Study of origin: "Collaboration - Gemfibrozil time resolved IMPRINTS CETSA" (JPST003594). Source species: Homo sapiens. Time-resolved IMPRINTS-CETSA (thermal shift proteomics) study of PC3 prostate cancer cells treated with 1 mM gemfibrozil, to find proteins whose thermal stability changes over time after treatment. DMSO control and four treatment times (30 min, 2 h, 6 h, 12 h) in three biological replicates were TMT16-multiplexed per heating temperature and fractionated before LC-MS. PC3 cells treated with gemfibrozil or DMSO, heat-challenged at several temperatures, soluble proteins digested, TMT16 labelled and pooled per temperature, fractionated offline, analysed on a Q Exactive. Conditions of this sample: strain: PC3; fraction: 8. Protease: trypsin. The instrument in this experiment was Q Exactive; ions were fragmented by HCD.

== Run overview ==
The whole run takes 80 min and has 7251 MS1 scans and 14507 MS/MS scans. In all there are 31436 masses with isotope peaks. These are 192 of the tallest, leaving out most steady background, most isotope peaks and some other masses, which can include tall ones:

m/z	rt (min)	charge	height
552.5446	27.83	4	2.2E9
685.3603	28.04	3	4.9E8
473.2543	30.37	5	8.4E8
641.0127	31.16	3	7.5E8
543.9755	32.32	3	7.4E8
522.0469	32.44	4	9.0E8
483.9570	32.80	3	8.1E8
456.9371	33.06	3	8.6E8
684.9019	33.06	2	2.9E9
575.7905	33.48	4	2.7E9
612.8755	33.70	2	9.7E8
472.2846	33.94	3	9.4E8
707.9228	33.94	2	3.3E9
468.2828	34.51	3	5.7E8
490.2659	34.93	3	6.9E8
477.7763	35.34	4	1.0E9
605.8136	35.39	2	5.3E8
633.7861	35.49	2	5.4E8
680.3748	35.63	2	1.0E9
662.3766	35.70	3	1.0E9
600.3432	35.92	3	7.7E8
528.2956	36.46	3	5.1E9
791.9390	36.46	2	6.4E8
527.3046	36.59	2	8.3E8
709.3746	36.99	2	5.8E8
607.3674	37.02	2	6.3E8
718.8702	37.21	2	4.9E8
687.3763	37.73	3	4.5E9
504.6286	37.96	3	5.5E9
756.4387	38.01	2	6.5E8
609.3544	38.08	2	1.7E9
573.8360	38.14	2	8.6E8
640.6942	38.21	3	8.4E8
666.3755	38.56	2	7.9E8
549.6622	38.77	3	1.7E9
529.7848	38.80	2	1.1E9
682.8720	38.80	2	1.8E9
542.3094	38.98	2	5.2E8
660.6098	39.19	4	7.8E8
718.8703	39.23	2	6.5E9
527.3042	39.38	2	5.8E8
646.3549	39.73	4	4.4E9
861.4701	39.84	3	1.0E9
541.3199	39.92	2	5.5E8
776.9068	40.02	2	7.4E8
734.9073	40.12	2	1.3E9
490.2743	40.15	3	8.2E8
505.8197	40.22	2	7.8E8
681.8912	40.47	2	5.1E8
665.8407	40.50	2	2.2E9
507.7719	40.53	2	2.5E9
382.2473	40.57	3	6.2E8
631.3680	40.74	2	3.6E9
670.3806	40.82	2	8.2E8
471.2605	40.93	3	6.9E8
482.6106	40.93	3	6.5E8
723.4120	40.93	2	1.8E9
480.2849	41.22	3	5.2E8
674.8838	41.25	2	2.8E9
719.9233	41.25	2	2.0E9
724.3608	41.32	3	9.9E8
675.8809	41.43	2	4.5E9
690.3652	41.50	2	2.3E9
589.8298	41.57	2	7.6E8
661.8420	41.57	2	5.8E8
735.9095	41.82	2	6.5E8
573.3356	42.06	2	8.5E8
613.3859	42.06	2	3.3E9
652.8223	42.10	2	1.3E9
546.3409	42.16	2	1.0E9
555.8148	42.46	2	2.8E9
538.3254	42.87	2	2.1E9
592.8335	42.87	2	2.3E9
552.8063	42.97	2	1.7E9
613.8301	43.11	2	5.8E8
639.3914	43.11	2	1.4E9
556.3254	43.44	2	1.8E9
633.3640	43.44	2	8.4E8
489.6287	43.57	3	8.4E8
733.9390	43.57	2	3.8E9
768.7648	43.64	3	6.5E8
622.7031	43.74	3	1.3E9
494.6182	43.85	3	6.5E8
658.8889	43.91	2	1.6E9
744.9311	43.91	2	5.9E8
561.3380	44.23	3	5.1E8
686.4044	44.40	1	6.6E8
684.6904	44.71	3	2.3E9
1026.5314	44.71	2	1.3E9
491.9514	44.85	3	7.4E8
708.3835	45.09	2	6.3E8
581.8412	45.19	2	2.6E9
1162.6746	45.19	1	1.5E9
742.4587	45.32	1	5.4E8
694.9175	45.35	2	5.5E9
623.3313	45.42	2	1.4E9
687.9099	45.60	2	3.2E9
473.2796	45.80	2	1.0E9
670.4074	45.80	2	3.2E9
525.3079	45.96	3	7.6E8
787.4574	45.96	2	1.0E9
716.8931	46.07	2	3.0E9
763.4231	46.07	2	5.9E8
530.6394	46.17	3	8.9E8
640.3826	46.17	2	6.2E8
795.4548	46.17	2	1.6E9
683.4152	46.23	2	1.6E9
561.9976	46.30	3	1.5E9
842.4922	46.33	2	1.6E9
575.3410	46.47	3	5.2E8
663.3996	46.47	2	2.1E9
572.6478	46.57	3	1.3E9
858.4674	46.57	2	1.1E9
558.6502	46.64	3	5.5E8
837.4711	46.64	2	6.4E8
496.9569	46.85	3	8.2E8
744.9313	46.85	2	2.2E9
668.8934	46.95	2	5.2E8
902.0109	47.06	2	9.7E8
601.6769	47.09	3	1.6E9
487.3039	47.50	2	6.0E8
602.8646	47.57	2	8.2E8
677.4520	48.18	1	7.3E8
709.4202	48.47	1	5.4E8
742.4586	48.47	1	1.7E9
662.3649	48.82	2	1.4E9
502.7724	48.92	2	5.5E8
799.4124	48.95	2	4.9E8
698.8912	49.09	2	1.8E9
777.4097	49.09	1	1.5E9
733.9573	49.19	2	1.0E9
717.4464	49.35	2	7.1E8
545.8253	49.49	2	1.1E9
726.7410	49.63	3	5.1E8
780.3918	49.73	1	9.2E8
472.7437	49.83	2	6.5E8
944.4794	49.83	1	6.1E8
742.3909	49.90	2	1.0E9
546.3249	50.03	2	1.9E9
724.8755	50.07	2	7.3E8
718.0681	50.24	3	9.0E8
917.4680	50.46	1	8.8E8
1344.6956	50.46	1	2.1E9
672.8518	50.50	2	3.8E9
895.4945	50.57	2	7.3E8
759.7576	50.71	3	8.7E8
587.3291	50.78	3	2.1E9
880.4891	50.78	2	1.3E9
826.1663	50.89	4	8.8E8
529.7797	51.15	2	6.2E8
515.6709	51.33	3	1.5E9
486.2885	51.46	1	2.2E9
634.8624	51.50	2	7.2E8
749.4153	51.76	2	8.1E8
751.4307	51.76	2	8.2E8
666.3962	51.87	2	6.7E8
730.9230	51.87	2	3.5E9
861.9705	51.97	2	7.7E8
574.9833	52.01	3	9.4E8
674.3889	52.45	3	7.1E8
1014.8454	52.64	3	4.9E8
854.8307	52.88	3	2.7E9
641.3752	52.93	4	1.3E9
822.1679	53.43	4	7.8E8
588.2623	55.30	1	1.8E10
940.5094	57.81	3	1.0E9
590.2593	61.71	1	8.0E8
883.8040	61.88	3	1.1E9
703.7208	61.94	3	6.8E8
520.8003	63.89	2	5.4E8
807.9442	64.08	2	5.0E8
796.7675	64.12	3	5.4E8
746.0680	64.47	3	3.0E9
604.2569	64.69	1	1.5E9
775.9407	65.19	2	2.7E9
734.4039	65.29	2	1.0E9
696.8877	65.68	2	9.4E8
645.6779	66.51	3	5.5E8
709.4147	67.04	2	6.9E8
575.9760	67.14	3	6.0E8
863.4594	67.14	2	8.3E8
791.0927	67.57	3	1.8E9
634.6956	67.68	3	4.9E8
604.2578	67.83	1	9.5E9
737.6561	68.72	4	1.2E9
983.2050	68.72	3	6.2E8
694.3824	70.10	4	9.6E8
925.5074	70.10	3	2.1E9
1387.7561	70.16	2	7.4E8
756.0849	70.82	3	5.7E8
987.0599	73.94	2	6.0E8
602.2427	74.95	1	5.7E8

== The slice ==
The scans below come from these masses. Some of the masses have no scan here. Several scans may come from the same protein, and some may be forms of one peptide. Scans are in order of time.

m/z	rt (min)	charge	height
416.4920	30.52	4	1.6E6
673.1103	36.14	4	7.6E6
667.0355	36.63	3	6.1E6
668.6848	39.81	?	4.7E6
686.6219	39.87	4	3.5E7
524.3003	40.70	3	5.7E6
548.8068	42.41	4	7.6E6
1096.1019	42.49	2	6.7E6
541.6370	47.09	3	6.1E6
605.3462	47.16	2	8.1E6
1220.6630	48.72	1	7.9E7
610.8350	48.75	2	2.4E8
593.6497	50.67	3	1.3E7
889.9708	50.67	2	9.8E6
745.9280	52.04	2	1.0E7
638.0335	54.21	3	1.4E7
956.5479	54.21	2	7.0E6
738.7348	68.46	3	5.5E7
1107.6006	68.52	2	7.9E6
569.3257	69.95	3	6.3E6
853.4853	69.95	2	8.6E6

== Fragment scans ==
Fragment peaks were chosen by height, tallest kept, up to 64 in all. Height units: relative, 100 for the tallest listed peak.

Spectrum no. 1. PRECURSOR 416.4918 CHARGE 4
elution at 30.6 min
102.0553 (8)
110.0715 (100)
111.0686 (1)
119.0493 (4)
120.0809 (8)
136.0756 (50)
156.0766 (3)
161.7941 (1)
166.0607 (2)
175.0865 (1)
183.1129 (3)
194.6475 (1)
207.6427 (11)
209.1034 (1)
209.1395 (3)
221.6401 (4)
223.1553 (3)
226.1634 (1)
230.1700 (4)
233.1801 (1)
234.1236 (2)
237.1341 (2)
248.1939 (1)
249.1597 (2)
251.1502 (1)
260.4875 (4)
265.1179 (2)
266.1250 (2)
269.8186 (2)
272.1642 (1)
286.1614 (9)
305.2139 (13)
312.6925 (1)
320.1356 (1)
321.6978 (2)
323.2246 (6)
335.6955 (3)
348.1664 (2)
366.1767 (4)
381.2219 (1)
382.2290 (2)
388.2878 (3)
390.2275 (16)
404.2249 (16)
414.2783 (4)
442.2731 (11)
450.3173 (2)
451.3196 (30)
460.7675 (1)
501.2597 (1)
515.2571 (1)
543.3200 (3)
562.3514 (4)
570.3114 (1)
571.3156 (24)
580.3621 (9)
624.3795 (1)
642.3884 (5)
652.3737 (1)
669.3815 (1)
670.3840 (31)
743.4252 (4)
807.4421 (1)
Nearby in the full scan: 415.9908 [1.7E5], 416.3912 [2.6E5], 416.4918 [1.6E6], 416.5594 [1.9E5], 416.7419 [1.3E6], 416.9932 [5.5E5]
Marked peaks:
110.0715,immonium H
136.0756,immonium Y
670.3840,b3
451.3196,y1
571.3156,b2
404.2249,b4++
305.2139,whole tag
442.2731,b1
580.3621,y2
286.1614,b2++
102.0553,immonium E
642.3884,a3
743.4252,y3
221.6401,b1++
366.1767,internal EVH
414.2783,a1
562.3514,y2-H2O
209.1395,internal VH-CO
335.6955,b3++
223.1553,internal HI-CO
543.3200,a2
237.1341,internal VH
269.8186,b4+++
348.1664,internal EVH-H2O
226.1634,y1++
807.4421,b4
251.1502,internal HI
652.3737,b3-H2O
460.7675,b5++
Matches:
1) (tmtpro)-HEVHIYEK(tmtpro) (very strong)
Source protein: Actin-related protein 2/3 complex subunit 1B (ARPC1B, O15143)

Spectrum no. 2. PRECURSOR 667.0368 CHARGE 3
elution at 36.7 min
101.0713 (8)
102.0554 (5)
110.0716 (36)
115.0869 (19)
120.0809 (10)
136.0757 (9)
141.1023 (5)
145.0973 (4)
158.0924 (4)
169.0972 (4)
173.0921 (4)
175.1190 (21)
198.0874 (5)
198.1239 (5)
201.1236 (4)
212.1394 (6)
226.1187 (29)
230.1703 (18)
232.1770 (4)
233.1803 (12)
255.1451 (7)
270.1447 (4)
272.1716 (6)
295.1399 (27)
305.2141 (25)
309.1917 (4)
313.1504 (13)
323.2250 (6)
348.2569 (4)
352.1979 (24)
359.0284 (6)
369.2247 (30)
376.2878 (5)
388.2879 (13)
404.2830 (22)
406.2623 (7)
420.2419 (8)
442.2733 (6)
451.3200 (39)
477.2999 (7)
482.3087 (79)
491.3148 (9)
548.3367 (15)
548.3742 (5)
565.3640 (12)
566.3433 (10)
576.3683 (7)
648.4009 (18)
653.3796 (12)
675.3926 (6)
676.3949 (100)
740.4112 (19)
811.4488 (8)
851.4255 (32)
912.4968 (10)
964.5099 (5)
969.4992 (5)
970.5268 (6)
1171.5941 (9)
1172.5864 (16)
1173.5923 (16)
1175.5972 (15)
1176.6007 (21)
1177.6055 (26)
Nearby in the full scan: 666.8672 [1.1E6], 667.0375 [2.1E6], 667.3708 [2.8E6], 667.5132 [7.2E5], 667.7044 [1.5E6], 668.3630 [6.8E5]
Marked peaks:
676.3949,b4
451.3200,y1
295.1399,internal PQS-H2O
305.2141,whole tag
404.2830,b1
740.4112,y4
648.4009,a4
548.3367,b3
313.1504,internal PQS
653.3796,y3
566.3433,y2
912.4968,y6
491.3148,b2
811.4488,y5
101.0713,immonium Q
970.5268,b7-H2O
376.2878,a1
Matches:
1) (tmtpro)-VSGQPQSVTASSDK(tmtpro) (very strong)
Source protein: ADP-ribosylation factor GTPase-activating protein 1 (ARFGAP1, Q8N6T3)
Likely co-fragmented peptide: (tmtpro)-TAVC(cam)DIPPR, charge 2, m/z 666.87; its peaks: y1 175.1190, y2 272.1716, y3 369.2247, b2 477.2999, y4 482.3087, b3 576.3683, b5 851.4255, b6 964.5099

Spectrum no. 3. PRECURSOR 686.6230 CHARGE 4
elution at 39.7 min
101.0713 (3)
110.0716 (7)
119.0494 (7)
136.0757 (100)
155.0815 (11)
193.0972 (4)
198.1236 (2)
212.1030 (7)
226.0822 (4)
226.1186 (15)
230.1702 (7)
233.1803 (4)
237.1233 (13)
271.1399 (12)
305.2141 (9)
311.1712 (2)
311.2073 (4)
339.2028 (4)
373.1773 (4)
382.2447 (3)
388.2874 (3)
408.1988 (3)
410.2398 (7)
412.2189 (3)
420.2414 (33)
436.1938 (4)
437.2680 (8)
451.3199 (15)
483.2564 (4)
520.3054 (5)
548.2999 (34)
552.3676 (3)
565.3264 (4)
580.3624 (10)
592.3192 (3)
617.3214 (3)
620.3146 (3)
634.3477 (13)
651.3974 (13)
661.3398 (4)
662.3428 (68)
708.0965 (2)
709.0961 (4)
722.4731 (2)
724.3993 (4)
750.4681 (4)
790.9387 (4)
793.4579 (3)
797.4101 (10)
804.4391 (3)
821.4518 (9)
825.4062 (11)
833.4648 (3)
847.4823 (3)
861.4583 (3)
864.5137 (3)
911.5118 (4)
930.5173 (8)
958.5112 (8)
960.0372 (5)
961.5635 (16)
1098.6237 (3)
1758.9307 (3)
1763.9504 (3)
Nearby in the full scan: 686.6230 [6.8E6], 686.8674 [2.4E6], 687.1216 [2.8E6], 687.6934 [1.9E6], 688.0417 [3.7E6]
Marked peaks: -
Matches: unidentified

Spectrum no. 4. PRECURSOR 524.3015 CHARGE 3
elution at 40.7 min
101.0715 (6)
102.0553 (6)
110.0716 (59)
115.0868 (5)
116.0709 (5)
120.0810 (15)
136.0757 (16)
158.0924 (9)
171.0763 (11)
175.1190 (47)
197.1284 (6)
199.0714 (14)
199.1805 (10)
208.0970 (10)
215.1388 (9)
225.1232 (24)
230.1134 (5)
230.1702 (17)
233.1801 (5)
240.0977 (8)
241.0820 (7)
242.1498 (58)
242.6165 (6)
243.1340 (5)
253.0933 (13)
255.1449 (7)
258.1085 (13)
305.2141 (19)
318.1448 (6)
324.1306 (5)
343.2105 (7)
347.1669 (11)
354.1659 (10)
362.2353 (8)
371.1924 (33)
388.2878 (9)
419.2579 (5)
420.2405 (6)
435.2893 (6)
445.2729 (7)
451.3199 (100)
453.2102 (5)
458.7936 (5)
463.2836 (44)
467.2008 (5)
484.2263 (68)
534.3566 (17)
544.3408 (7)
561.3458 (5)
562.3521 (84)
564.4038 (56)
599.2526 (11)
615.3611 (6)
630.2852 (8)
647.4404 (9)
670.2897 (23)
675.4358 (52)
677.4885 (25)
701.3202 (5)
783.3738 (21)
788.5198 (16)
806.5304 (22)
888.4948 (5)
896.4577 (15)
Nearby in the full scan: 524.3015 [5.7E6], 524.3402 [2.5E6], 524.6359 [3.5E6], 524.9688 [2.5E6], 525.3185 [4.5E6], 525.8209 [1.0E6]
Marked peaks:
562.3521,b3
484.2263,y4
110.0716,immonium H
675.4358,b4
175.1190,y1
463.2836,b2
670.2897,y6
783.3738,y7
305.2141,whole tag
534.3566,a3
788.5198,b5
896.4577,y8
253.0933,internal N(deam)H
599.2526,y5
347.1669,y3
647.4404,a4
158.0924,y1-NH3
362.2353,b1
544.3408,b3-H2O
445.2729,b2-H2O
435.2893,a2
242.6165,y4++
324.1306,internal AN(deam)H
467.2008,y4-NH3
Matches:
1) (tmtpro)-GTVIIIAN(deam)HGDR (very strong)
Source protein: UTP--glucose-1-phosphate uridylyltransferase (UGP2, Q16851)

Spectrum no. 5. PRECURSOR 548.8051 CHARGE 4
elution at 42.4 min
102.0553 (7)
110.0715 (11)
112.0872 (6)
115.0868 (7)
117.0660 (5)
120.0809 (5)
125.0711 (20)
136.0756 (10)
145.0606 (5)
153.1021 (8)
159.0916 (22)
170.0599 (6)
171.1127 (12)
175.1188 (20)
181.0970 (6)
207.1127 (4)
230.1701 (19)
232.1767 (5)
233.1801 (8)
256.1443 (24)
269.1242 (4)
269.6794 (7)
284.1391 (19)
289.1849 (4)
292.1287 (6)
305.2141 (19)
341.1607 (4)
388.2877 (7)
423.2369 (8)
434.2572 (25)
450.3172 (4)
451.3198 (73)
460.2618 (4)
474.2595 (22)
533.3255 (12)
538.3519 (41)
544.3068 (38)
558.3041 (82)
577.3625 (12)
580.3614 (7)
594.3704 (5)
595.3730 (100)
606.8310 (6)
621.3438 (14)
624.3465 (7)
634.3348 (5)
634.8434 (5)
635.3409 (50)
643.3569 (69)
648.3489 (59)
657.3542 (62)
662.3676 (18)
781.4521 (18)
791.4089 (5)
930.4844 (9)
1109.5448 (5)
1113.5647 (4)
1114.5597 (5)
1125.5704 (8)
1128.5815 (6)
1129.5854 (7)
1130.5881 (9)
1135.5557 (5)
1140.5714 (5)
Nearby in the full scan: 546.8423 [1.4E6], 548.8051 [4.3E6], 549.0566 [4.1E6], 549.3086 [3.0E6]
Marked peaks:
595.3730,y3
558.3041,b7++
451.3198,y1
657.3542,b9++
648.3489,b9-H2O++
538.3519,y2
434.2572,b1
256.1443,internal PW-CO
159.0916,immonium W
474.2595,b5++
305.2141,whole tag
284.1391,internal PW
662.3676,b3
781.4521,y4
577.3625,y3-H2O
533.3255,b2
930.4844,b5-NH3
102.0553,immonium E
269.6794,y2++
606.8310,b8++
112.0872,immonium R-NH3
791.4089,b4
145.0606,internal GS
117.0660,internal GS-CO
341.1607,internal PWG
289.1849,y3-H2O++
Matches:
1) (tmtpro)-EVEERPAPTPWGSK(tmtpro) picked at isotope +1 (very strong)
Source protein: Actin-related protein 2/3 complex subunit 1B (ARPC1B, O15143)

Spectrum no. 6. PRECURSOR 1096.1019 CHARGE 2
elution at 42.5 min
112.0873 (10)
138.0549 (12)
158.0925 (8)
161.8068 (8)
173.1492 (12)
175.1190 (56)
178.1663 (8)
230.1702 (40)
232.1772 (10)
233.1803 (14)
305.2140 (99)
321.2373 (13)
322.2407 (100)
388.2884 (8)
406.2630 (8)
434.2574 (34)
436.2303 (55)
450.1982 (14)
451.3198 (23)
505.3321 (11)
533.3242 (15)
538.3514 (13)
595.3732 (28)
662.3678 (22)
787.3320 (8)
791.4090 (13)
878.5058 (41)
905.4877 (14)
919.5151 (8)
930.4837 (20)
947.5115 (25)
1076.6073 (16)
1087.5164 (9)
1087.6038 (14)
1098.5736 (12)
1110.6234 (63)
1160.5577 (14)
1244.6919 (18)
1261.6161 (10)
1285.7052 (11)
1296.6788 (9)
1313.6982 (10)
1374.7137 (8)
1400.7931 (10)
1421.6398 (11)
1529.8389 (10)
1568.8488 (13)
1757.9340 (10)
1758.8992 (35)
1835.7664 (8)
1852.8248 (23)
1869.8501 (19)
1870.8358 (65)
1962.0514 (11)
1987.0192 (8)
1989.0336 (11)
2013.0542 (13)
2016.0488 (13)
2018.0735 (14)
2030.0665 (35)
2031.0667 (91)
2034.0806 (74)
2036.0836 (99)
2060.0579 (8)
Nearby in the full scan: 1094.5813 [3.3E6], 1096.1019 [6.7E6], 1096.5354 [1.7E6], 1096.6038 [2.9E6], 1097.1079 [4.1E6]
Marked peaks:
305.2140,whole tag
878.5058,y5
434.2574,b1
595.3732,y3
947.5115,b5
451.3198,y1
662.3678,b3
930.4837,b5-NH3
1244.6919,y9
1076.6073,y7
533.3242,b2
791.4090,b4
538.3514,y2
1098.5736,b7-NH3
505.3321,a2
1285.7052,a9
112.0873,immonium R-NH3
1313.6982,b9
1400.7931,y10
1529.8389,y11
1296.6788,b9-NH3
406.2630,a1
919.5151,a5
Matches:
1) (tmtpro)-EVEERPAPTPWGSK(tmtpro) (very strong)
Source protein: Actin-related protein 2/3 complex subunit 1B (ARPC1B, O15143)

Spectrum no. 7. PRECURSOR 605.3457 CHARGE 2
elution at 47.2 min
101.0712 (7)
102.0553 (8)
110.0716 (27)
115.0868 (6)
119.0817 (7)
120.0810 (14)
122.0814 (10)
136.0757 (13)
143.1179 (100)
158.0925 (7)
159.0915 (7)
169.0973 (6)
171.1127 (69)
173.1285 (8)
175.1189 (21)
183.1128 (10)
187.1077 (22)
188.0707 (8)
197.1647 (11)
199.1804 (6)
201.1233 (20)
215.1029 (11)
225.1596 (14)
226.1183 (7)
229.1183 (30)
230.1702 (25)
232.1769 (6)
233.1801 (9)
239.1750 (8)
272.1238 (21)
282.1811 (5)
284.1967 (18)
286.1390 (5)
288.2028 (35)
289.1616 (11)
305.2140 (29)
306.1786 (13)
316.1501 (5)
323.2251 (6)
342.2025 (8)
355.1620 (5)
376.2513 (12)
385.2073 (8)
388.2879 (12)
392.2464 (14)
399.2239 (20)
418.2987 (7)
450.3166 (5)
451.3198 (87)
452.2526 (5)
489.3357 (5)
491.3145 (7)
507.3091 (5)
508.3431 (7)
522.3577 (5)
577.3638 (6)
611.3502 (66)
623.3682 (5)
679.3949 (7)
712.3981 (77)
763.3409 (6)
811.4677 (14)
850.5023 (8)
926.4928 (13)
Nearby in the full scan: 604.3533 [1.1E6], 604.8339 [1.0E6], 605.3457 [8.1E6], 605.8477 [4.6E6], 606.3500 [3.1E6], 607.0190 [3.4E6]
Marked peaks:
143.1179,a2
451.3198,y1
712.3981,y3
171.1127,b2
611.3502,y2
229.1183,internal LD
305.2140,whole tag
187.1077,internal DV-CO
201.1233,internal VT
399.2239,b4
284.1967,b3
811.4677,y4
926.4928,y5
215.1029,internal DV
183.1128,internal VT-H2O
342.2025,internal LLD
173.1285,internal VT-CO
316.1501,internal DVT
Matches:
1) GLLDVTC(cam)K(tmtpro) (very strong)
Source protein: S-phase kinase-associated protein 1 (SKP1, P63208)

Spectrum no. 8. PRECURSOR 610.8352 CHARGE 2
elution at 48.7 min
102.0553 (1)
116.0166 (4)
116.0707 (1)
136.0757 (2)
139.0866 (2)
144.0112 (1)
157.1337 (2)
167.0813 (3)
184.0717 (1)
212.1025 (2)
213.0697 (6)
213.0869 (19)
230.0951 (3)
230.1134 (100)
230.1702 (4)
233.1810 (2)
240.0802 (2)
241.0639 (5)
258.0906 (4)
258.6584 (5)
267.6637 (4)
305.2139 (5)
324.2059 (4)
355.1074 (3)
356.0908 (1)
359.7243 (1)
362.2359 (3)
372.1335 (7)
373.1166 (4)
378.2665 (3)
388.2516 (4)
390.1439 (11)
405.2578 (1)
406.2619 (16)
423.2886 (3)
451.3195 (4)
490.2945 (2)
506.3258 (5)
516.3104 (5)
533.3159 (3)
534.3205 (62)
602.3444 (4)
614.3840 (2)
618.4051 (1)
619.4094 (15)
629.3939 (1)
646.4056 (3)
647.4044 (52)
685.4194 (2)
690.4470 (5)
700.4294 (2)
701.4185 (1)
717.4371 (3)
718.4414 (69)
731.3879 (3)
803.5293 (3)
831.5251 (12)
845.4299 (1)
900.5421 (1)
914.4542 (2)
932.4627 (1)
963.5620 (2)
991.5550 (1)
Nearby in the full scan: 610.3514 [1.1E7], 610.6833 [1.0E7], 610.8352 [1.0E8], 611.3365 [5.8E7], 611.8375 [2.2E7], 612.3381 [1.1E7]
Marked peaks:
230.1134,y2
718.4414,b4
534.3205,b2
647.4044,b3
213.0869,y2-NH3
406.2619,b1
619.4094,a3
831.5251,b5
390.1439,y3
372.1335,y3-H2O
516.3104,b2-H2O
690.4470,a4
305.2139,whole tag
506.3258,a2
373.1166,y3-NH3
258.0906,internal C(cam)P
230.0951,internal C(cam)P-CO
803.5293,a5
378.2665,a1
212.1025,y2-H2O
963.5620,a6
700.4294,b4-H2O
701.4185,b4-NH3
991.5550,b6
629.3939,b3-H2O
Matches:
1) (tmtpro)-TQIAIC(cam)PN (very strong)
Source protein: Actin-related protein 2/3 complex subunit 1B (ARPC1B, O15143)

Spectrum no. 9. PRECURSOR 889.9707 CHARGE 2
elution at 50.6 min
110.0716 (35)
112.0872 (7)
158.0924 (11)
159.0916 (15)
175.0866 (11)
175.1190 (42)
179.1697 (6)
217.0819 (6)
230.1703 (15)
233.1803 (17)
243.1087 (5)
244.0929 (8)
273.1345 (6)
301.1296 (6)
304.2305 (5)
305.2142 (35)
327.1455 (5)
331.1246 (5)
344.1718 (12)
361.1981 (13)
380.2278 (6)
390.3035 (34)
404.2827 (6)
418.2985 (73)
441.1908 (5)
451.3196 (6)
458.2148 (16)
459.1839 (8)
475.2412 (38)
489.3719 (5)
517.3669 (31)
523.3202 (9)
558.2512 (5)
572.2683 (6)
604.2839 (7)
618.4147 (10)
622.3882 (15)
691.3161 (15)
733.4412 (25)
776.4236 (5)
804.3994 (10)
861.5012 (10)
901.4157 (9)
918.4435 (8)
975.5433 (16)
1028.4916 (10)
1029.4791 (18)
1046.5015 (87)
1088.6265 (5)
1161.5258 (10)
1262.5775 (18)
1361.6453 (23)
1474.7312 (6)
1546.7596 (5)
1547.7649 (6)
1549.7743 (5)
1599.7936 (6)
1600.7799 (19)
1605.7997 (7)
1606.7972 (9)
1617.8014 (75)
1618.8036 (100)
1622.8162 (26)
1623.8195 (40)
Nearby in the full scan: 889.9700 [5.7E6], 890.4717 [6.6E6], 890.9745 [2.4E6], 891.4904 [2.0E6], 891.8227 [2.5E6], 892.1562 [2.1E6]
Marked peaks:
1046.5015,y8
418.2985,b1
175.1190,y1
475.2412,y3
305.2142,whole tag
390.3035,a1
517.3669,b2
733.4412,b4
1361.6453,y11
1262.5775,y10
1029.4791,y8-NH3
975.5433,b6
458.2148,y3-NH3
691.3161,y5
159.0916,immonium W
361.1981,y2
344.1718,y2-NH3
158.0924,y1-NH3
618.4147,b3
1028.4916,y8-H2O
804.3994,y6
861.5012,b5
1161.5258,y9
901.4157,y7-NH3
918.4435,y7
244.0929,internal DQ
459.1839,internal TDQN
604.2839,y4
112.0872,immonium R-NH3
273.1345,internal NW-CO
301.1296,internal NW
217.0819,internal TD
572.2683,y9-H2O++
243.1087,internal QN
331.1246,internal SEN
489.3719,a2
1088.6265,b7
Matches:
1) (tmtpro)-LVTDQNISENWR (very strong)
Source protein: Low molecular weight phosphotyrosine protein phosphatase (ACP1, P24666)

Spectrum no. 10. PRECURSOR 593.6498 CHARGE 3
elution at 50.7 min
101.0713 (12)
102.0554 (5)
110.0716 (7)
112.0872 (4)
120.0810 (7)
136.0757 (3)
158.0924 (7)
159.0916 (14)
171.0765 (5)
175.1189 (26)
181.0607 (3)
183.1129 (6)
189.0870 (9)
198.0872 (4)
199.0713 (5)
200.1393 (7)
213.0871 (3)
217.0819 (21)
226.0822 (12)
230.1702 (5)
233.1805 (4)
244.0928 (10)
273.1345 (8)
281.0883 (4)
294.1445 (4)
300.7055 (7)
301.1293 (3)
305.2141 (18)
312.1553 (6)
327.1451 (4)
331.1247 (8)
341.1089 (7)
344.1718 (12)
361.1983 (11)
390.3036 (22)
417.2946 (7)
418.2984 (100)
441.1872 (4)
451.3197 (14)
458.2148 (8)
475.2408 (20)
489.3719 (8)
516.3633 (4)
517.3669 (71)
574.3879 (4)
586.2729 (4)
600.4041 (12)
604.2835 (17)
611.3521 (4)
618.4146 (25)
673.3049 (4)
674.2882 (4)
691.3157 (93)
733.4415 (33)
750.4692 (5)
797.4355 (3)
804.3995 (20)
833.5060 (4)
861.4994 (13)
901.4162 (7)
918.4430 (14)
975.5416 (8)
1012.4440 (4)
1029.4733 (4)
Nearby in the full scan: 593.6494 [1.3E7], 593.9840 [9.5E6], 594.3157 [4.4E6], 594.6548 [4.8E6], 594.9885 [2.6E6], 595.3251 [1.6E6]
Same neutral mass as scan 9, at another charge and at about the same time. The peaks in common include that scan's b6, y1, y2, y3, y4, y5, y6 and y7.
Marked peaks:
418.2984,b1
691.3157,y5
517.3669,b2
733.4415,b4
175.1189,y1
618.4146,b3
390.3036,a1
217.0819,internal TD
475.2408,y3
804.3995,y6
305.2141,whole tag
604.2835,y4
159.0916,immonium W
918.4430,y7
861.4994,b5
600.4041,b3-H2O
101.0713,immonium Q
344.1718,y2-NH3
361.1983,y2
244.0928,internal DQ
189.0870,internal TD-CO
489.3719,a2
975.5416,b6
331.1247,internal SEN
458.2148,y3-NH3
273.1345,internal NW-CO
901.4162,y7-NH3
158.0924,y1-NH3
102.0554,immonium E
199.0713,internal TD-H2O
586.2729,y4-H2O
1029.4733,y8-NH3
674.2882,y5-NH3
112.0872,immonium R-NH3
673.3049,y5-H2O
833.5060,a5
301.1293,internal NW
Matches:
1) (tmtpro)-LVTDQNISENWR (very strong)
Source protein: Low molecular weight phosphotyrosine protein phosphatase (ACP1, P24666)

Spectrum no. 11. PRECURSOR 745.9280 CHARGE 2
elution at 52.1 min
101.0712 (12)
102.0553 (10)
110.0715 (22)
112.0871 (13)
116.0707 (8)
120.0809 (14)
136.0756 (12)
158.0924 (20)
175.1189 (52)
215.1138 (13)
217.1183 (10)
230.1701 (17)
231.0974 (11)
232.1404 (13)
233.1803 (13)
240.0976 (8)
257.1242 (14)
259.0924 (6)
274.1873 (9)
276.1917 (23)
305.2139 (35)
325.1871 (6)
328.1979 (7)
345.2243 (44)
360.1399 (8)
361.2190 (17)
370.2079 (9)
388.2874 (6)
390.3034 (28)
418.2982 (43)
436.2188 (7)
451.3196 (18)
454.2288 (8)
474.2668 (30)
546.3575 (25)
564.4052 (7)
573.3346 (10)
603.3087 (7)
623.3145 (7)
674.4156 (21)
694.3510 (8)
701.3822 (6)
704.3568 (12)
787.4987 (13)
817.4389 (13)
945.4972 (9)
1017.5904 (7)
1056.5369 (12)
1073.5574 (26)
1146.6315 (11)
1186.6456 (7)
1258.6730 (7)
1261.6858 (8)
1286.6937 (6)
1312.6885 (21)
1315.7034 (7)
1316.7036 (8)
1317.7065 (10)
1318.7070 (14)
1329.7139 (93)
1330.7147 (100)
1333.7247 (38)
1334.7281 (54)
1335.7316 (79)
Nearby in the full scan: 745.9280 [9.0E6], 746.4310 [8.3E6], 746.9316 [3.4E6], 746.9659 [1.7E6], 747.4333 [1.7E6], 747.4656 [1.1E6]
Marked peaks:
175.1189,y1
345.2243,y3
418.2982,b1
305.2139,whole tag
474.2668,y4
390.3034,a1
1073.5574,y9
546.3575,b2
674.4156,b3
158.0924,y1-NH3
215.1138,y2-NH3
817.4389,y7
112.0871,immonium R-NH3
787.4987,b4
232.1404,y2
704.3568,y6
1056.5369,y9-NH3
101.0712,immonium Q
1146.6315,b7
102.0553,immonium E
945.4972,y8
370.2079,internal QQL
360.1399,internal TEE
328.1979,y3-NH3
603.3087,y5
1017.5904,b6
Matches:
1) (tmtpro)-IQQLTEEIGR (very strong)
Source protein: Nucleoprotein TPR (TPR, P12270)

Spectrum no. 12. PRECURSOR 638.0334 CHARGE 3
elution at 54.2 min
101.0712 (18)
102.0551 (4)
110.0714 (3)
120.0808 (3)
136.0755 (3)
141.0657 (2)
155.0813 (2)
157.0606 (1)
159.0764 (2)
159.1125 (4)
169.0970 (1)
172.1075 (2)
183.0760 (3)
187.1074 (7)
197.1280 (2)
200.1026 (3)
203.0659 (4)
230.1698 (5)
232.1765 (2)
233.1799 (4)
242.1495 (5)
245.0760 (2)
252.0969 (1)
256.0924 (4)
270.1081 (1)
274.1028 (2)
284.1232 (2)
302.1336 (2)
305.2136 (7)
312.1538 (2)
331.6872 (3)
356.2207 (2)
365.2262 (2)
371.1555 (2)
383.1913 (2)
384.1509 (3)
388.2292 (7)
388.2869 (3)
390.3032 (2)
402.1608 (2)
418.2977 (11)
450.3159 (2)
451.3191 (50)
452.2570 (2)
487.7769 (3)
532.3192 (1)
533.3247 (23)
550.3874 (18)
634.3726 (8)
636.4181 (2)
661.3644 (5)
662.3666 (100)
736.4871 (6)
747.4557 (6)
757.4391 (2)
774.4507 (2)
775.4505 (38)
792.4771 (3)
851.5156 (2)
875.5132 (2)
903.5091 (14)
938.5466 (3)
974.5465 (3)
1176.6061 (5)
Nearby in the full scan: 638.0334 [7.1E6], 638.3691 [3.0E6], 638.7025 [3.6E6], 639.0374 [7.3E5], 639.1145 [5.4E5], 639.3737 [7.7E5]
Marked peaks:
662.3666,b3
451.3191,y1
775.4505,b4
533.3247,b2
101.0712,immonium Q
550.3874,y2
903.5091,b5
418.2977,b1
634.3726,a3
187.1074,internal VS
305.2136,whole tag
747.4557,a4
736.4871,y4
242.1495,internal LQ
1176.6061,b8
102.0551,immonium E
256.0924,internal ASD-H2O
159.1125,internal VS-CO
203.0659,internal SD
974.5465,b6
200.1026,internal QA
938.5466,y6
851.5156,y5
274.1028,internal ASD
284.1232,internal SDV-H2O
390.3032,a1
875.5132,a5
757.4391,b4-H2O
302.1336,internal SDV
245.0760,internal DE
159.0764,internal AS
141.0657,internal AS-H2O
172.1075,internal QA-CO
402.1608,internal QASD
169.0970,internal VS-H2O
Matches:
1) (tmtpro)-LDELQASDVSVK(tmtpro) (very strong)
Source protein: Nucleoprotein TPR (TPR, P12270)

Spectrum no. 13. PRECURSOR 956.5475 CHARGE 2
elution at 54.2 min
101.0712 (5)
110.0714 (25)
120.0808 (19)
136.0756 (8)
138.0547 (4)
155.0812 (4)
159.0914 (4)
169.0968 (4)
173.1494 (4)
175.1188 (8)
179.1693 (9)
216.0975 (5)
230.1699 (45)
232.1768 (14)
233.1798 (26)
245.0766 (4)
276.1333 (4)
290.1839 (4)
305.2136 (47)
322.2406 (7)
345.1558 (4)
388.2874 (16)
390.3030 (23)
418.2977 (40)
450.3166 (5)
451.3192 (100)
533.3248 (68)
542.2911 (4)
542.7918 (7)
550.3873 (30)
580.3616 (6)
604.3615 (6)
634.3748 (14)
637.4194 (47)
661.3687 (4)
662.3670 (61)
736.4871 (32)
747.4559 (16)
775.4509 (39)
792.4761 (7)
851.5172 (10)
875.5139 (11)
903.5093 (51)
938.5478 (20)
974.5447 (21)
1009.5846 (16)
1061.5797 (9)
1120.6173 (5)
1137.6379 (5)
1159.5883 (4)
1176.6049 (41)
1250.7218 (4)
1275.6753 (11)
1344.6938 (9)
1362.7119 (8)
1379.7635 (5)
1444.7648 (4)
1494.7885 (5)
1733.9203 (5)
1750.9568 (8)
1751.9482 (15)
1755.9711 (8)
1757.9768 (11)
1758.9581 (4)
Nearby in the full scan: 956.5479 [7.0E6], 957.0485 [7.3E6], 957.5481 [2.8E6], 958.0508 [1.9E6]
Same neutral mass as scan 12, at another charge and at about the same time. The peaks in common include scan 12's b5, b6, b8, y1, y2, y4, y5 and y6.
Marked peaks:
451.3192,y1
533.3248,b2
662.3670,b3
903.5093,b5
637.4194,y3
305.2136,whole tag
1176.6049,b8
418.2977,b1
775.4509,b4
736.4871,y4
550.3873,y2
390.3030,a1
974.5447,b6
938.5478,y6
747.4559,a4
1009.5846,y7
634.3748,a3
875.5139,a5
1275.6753,b9
851.5172,y5
1061.5797,b7
1344.6938,b10-H2O
1362.7119,b10
1120.6173,y8-NH3
101.0712,immonium Q
1494.7885,y11
1137.6379,y8
1379.7635,y10
245.0766,internal DE
1250.7218,y9
1159.5883,b8-NH3
Matches:
1) (tmtpro)-LDELQASDVSVK(tmtpro) (very strong)
Source protein: Nucleoprotein TPR (TPR, P12270)

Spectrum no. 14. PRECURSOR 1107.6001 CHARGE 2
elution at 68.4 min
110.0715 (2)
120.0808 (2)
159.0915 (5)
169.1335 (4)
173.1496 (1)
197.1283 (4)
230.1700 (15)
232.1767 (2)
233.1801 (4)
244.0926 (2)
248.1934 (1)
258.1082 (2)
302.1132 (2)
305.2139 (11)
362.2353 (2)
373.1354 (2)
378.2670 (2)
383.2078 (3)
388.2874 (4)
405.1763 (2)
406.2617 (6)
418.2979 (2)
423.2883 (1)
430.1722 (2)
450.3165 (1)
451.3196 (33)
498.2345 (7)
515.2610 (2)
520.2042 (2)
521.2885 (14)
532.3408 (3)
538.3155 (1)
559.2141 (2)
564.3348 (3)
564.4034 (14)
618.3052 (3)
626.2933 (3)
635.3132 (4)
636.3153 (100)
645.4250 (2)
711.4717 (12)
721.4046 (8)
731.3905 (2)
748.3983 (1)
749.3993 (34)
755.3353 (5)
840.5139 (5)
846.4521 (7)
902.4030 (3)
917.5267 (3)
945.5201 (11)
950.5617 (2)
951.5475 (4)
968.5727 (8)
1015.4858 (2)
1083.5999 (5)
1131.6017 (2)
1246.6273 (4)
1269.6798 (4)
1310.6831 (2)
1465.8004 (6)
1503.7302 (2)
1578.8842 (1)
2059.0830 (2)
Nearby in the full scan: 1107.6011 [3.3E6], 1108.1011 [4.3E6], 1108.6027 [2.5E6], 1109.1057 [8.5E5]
Marked peaks:
636.3153,b3
749.3993,b4
451.3196,y1
564.4034,y2
521.2885,b2
711.4717,y3
945.5201,b6
305.2139,whole tag
968.5727,y5
721.4046,a4
498.2345,internal PVWD
846.4521,b5
1465.8004,y9
406.2617,b1
159.0915,immonium W
840.5139,y4
1083.5999,y6
755.3353,internal PVWDQE
197.1283,internal PV
951.5475,y5-NH3
1246.6273,b8
169.1335,internal PV-CO
1269.6798,y7
626.2933,internal PVWDQ
917.5267,a6
383.2078,internal PVW
618.3052,b3-H2O
430.1722,internal WDQ
373.1354,internal DQE
559.2141,internal WDQE
120.0808,immonium F
258.1082,internal QE
244.0926,internal DQ
1131.6017,b7
1503.7302,b10
378.2670,a1
405.1763,internal QEF
950.5617,y5-H2O
731.3905,b4-H2O
302.1132,internal WD
520.2042,internal DQEF
1578.8842,y10
Matches:
1) (tmtpro)-TDDIPVWDQEFLK(tmtpro) (very strong)
Source protein: S-phase kinase-associated protein 1 (SKP1, P63208)

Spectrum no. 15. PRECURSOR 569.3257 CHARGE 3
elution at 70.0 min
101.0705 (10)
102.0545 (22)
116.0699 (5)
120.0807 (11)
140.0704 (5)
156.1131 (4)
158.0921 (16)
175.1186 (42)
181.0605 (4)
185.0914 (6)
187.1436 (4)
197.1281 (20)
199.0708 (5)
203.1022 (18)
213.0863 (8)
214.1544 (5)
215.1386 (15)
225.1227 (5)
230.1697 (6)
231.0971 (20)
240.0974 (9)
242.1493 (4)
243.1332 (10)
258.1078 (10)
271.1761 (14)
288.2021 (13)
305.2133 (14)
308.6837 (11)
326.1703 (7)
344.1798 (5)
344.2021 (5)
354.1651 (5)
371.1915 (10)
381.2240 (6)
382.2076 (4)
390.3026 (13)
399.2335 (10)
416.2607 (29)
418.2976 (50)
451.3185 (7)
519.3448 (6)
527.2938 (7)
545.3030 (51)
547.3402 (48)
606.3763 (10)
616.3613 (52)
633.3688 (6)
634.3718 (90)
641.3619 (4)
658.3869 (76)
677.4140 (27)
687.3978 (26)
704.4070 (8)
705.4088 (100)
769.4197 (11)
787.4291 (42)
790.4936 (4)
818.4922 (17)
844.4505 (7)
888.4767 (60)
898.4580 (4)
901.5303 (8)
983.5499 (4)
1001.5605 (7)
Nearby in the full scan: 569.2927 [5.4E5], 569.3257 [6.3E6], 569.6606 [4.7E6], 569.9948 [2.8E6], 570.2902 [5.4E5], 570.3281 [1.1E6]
Marked peaks:
705.4088,b4
634.3718,b3
658.3869,y5
888.4767,y7
616.3613,b3-H2O
545.3030,y4
418.2976,b1
547.3402,b2
787.4291,y6
175.1186,y1
416.2607,y3
677.4140,a4
687.3978,b4-H2O
102.0545,immonium E
197.1281,internal LT-H2O
231.0971,internal TE
203.1022,internal TE-CO
818.4922,b5
158.0921,y1-NH3
215.1386,internal LT
305.2133,whole tag
271.1761,y2-NH3
390.3026,a1
288.2021,y2
769.4197,y6-H2O
371.1915,internal LEQ
258.1078,internal EQ
101.0705,immonium Q
606.3763,a3
399.2335,y3-NH3
243.1332,internal EL
240.0974,internal EQ-H2O
213.0863,internal TE-H2O
901.5303,b6-H2O
1001.5605,y8
527.2938,y4-H2O
326.1703,internal LTE-H2O
519.3448,a2
214.1544,internal QL-CO
225.1227,internal EL-H2O
344.1798,internal LTE
983.5499,y8-H2O
242.1493,internal QL
790.4936,a5
641.3619,y5-NH3
187.1436,internal LT-CO
Matches:
1) (tmtpro)-LESALTELEQLR (very strong)
Source protein: Nucleoprotein TPR (TPR, P12270)

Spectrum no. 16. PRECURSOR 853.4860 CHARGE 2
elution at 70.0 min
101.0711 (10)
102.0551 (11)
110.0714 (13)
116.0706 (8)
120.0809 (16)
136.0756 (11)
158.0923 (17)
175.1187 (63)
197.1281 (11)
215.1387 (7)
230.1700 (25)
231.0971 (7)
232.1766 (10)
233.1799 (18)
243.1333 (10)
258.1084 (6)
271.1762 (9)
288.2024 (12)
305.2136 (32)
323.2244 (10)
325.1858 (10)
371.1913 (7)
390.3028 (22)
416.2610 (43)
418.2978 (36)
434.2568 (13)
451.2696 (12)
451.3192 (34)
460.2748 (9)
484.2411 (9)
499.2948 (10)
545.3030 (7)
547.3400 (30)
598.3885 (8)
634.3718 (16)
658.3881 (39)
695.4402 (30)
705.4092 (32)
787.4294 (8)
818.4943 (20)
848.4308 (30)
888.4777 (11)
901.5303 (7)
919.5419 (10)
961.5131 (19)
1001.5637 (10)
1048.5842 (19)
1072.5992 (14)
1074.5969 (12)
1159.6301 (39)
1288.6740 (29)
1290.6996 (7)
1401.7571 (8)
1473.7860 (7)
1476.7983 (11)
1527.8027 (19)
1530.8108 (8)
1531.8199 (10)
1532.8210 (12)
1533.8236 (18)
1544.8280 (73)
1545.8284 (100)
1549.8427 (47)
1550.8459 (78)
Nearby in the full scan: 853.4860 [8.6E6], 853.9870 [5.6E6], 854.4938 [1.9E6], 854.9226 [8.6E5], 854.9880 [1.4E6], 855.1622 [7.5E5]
The same neutral mass as scan 15, in a different charge state and at about the same time. The peaks in common include scan 15's y1, y2, y3, y4, y5, y6, y7 and y8.
Marked peaks:
175.1187,y1
416.2610,y3
658.3881,y5
1159.6301,y10
418.2978,b1
305.2136,whole tag
705.4092,b4
547.3400,b2
1288.6740,y11
390.3028,a1
818.4943,b5
1048.5842,b7
158.0923,y1-NH3
634.3718,b3
1072.5992,y9
288.2024,y2
888.4777,y7
102.0551,immonium E
101.0711,immonium Q
919.5419,b6
1001.5637,y8
271.1762,y2-NH3
787.4294,y6
371.1913,internal LEQ
1290.6996,b9
545.3030,y4
901.5303,b6-H2O
Matches:
1) (tmtpro)-LESALTELEQLR (very strong)
Source protein: Nucleoprotein TPR (TPR, P12270)

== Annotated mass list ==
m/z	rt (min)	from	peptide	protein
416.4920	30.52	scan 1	(tmtpro)-HEVHIYEK(tmtpro)	ARPC1B
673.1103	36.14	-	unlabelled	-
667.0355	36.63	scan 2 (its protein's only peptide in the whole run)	(tmtpro)-VSGQPQSVTASSDK(tmtpro)	ARFGAP1 (rests on one peptide)
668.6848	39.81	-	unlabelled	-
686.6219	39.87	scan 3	unlabelled	-
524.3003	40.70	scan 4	(tmtpro)-GTVIIIAN(deam)HGDR	UGP2
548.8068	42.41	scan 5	(tmtpro)-EVEERPAPTPWGSK(tmtpro) picked at isotope +1	ARPC1B
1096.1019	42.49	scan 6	(tmtpro)-EVEERPAPTPWGSK(tmtpro)	ARPC1B
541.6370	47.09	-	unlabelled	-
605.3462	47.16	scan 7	GLLDVTC(cam)K(tmtpro)	SKP1
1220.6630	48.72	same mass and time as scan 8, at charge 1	(tmtpro)-TQIAIC(cam)PN	ARPC1B
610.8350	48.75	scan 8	(tmtpro)-TQIAIC(cam)PN	ARPC1B
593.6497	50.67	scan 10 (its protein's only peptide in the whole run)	(tmtpro)-LVTDQNISENWR	ACP1 (rests on one peptide)
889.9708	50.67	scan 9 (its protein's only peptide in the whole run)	(tmtpro)-LVTDQNISENWR	ACP1 (rests on one peptide)
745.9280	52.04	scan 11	(tmtpro)-IQQLTEEIGR	TPR
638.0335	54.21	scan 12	(tmtpro)-LDELQASDVSVK(tmtpro)	TPR
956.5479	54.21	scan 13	(tmtpro)-LDELQASDVSVK(tmtpro)	TPR
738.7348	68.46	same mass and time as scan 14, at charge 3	(tmtpro)-TDDIPVWDQEFLK(tmtpro)	SKP1
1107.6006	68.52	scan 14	(tmtpro)-TDDIPVWDQEFLK(tmtpro)	SKP1
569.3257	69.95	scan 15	(tmtpro)-LESALTELEQLR	TPR
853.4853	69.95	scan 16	(tmtpro)-LESALTELEQLR	TPR

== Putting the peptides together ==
- Scans 1, 5, 6 and 8: 3 peptides of Actin-related protein 2/3 complex subunit 1B (ARPC1B, O15143). These scans cover residues 21-28, 30-37 and 175-188 of its 372 residues.
- Scans 7 and 14: 2 peptides of S-phase kinase-associated protein 1 (SKP1, P63208). These scans cover residues 82-94 and 114-121 of its 163 residues.
- Scans 11, 12, 13, 15 and 16: 3 peptides of Nucleoprotein TPR (TPR, P12270). These scans cover residues 166-177, 583-594 and 1368-1377 of its 2363 residues.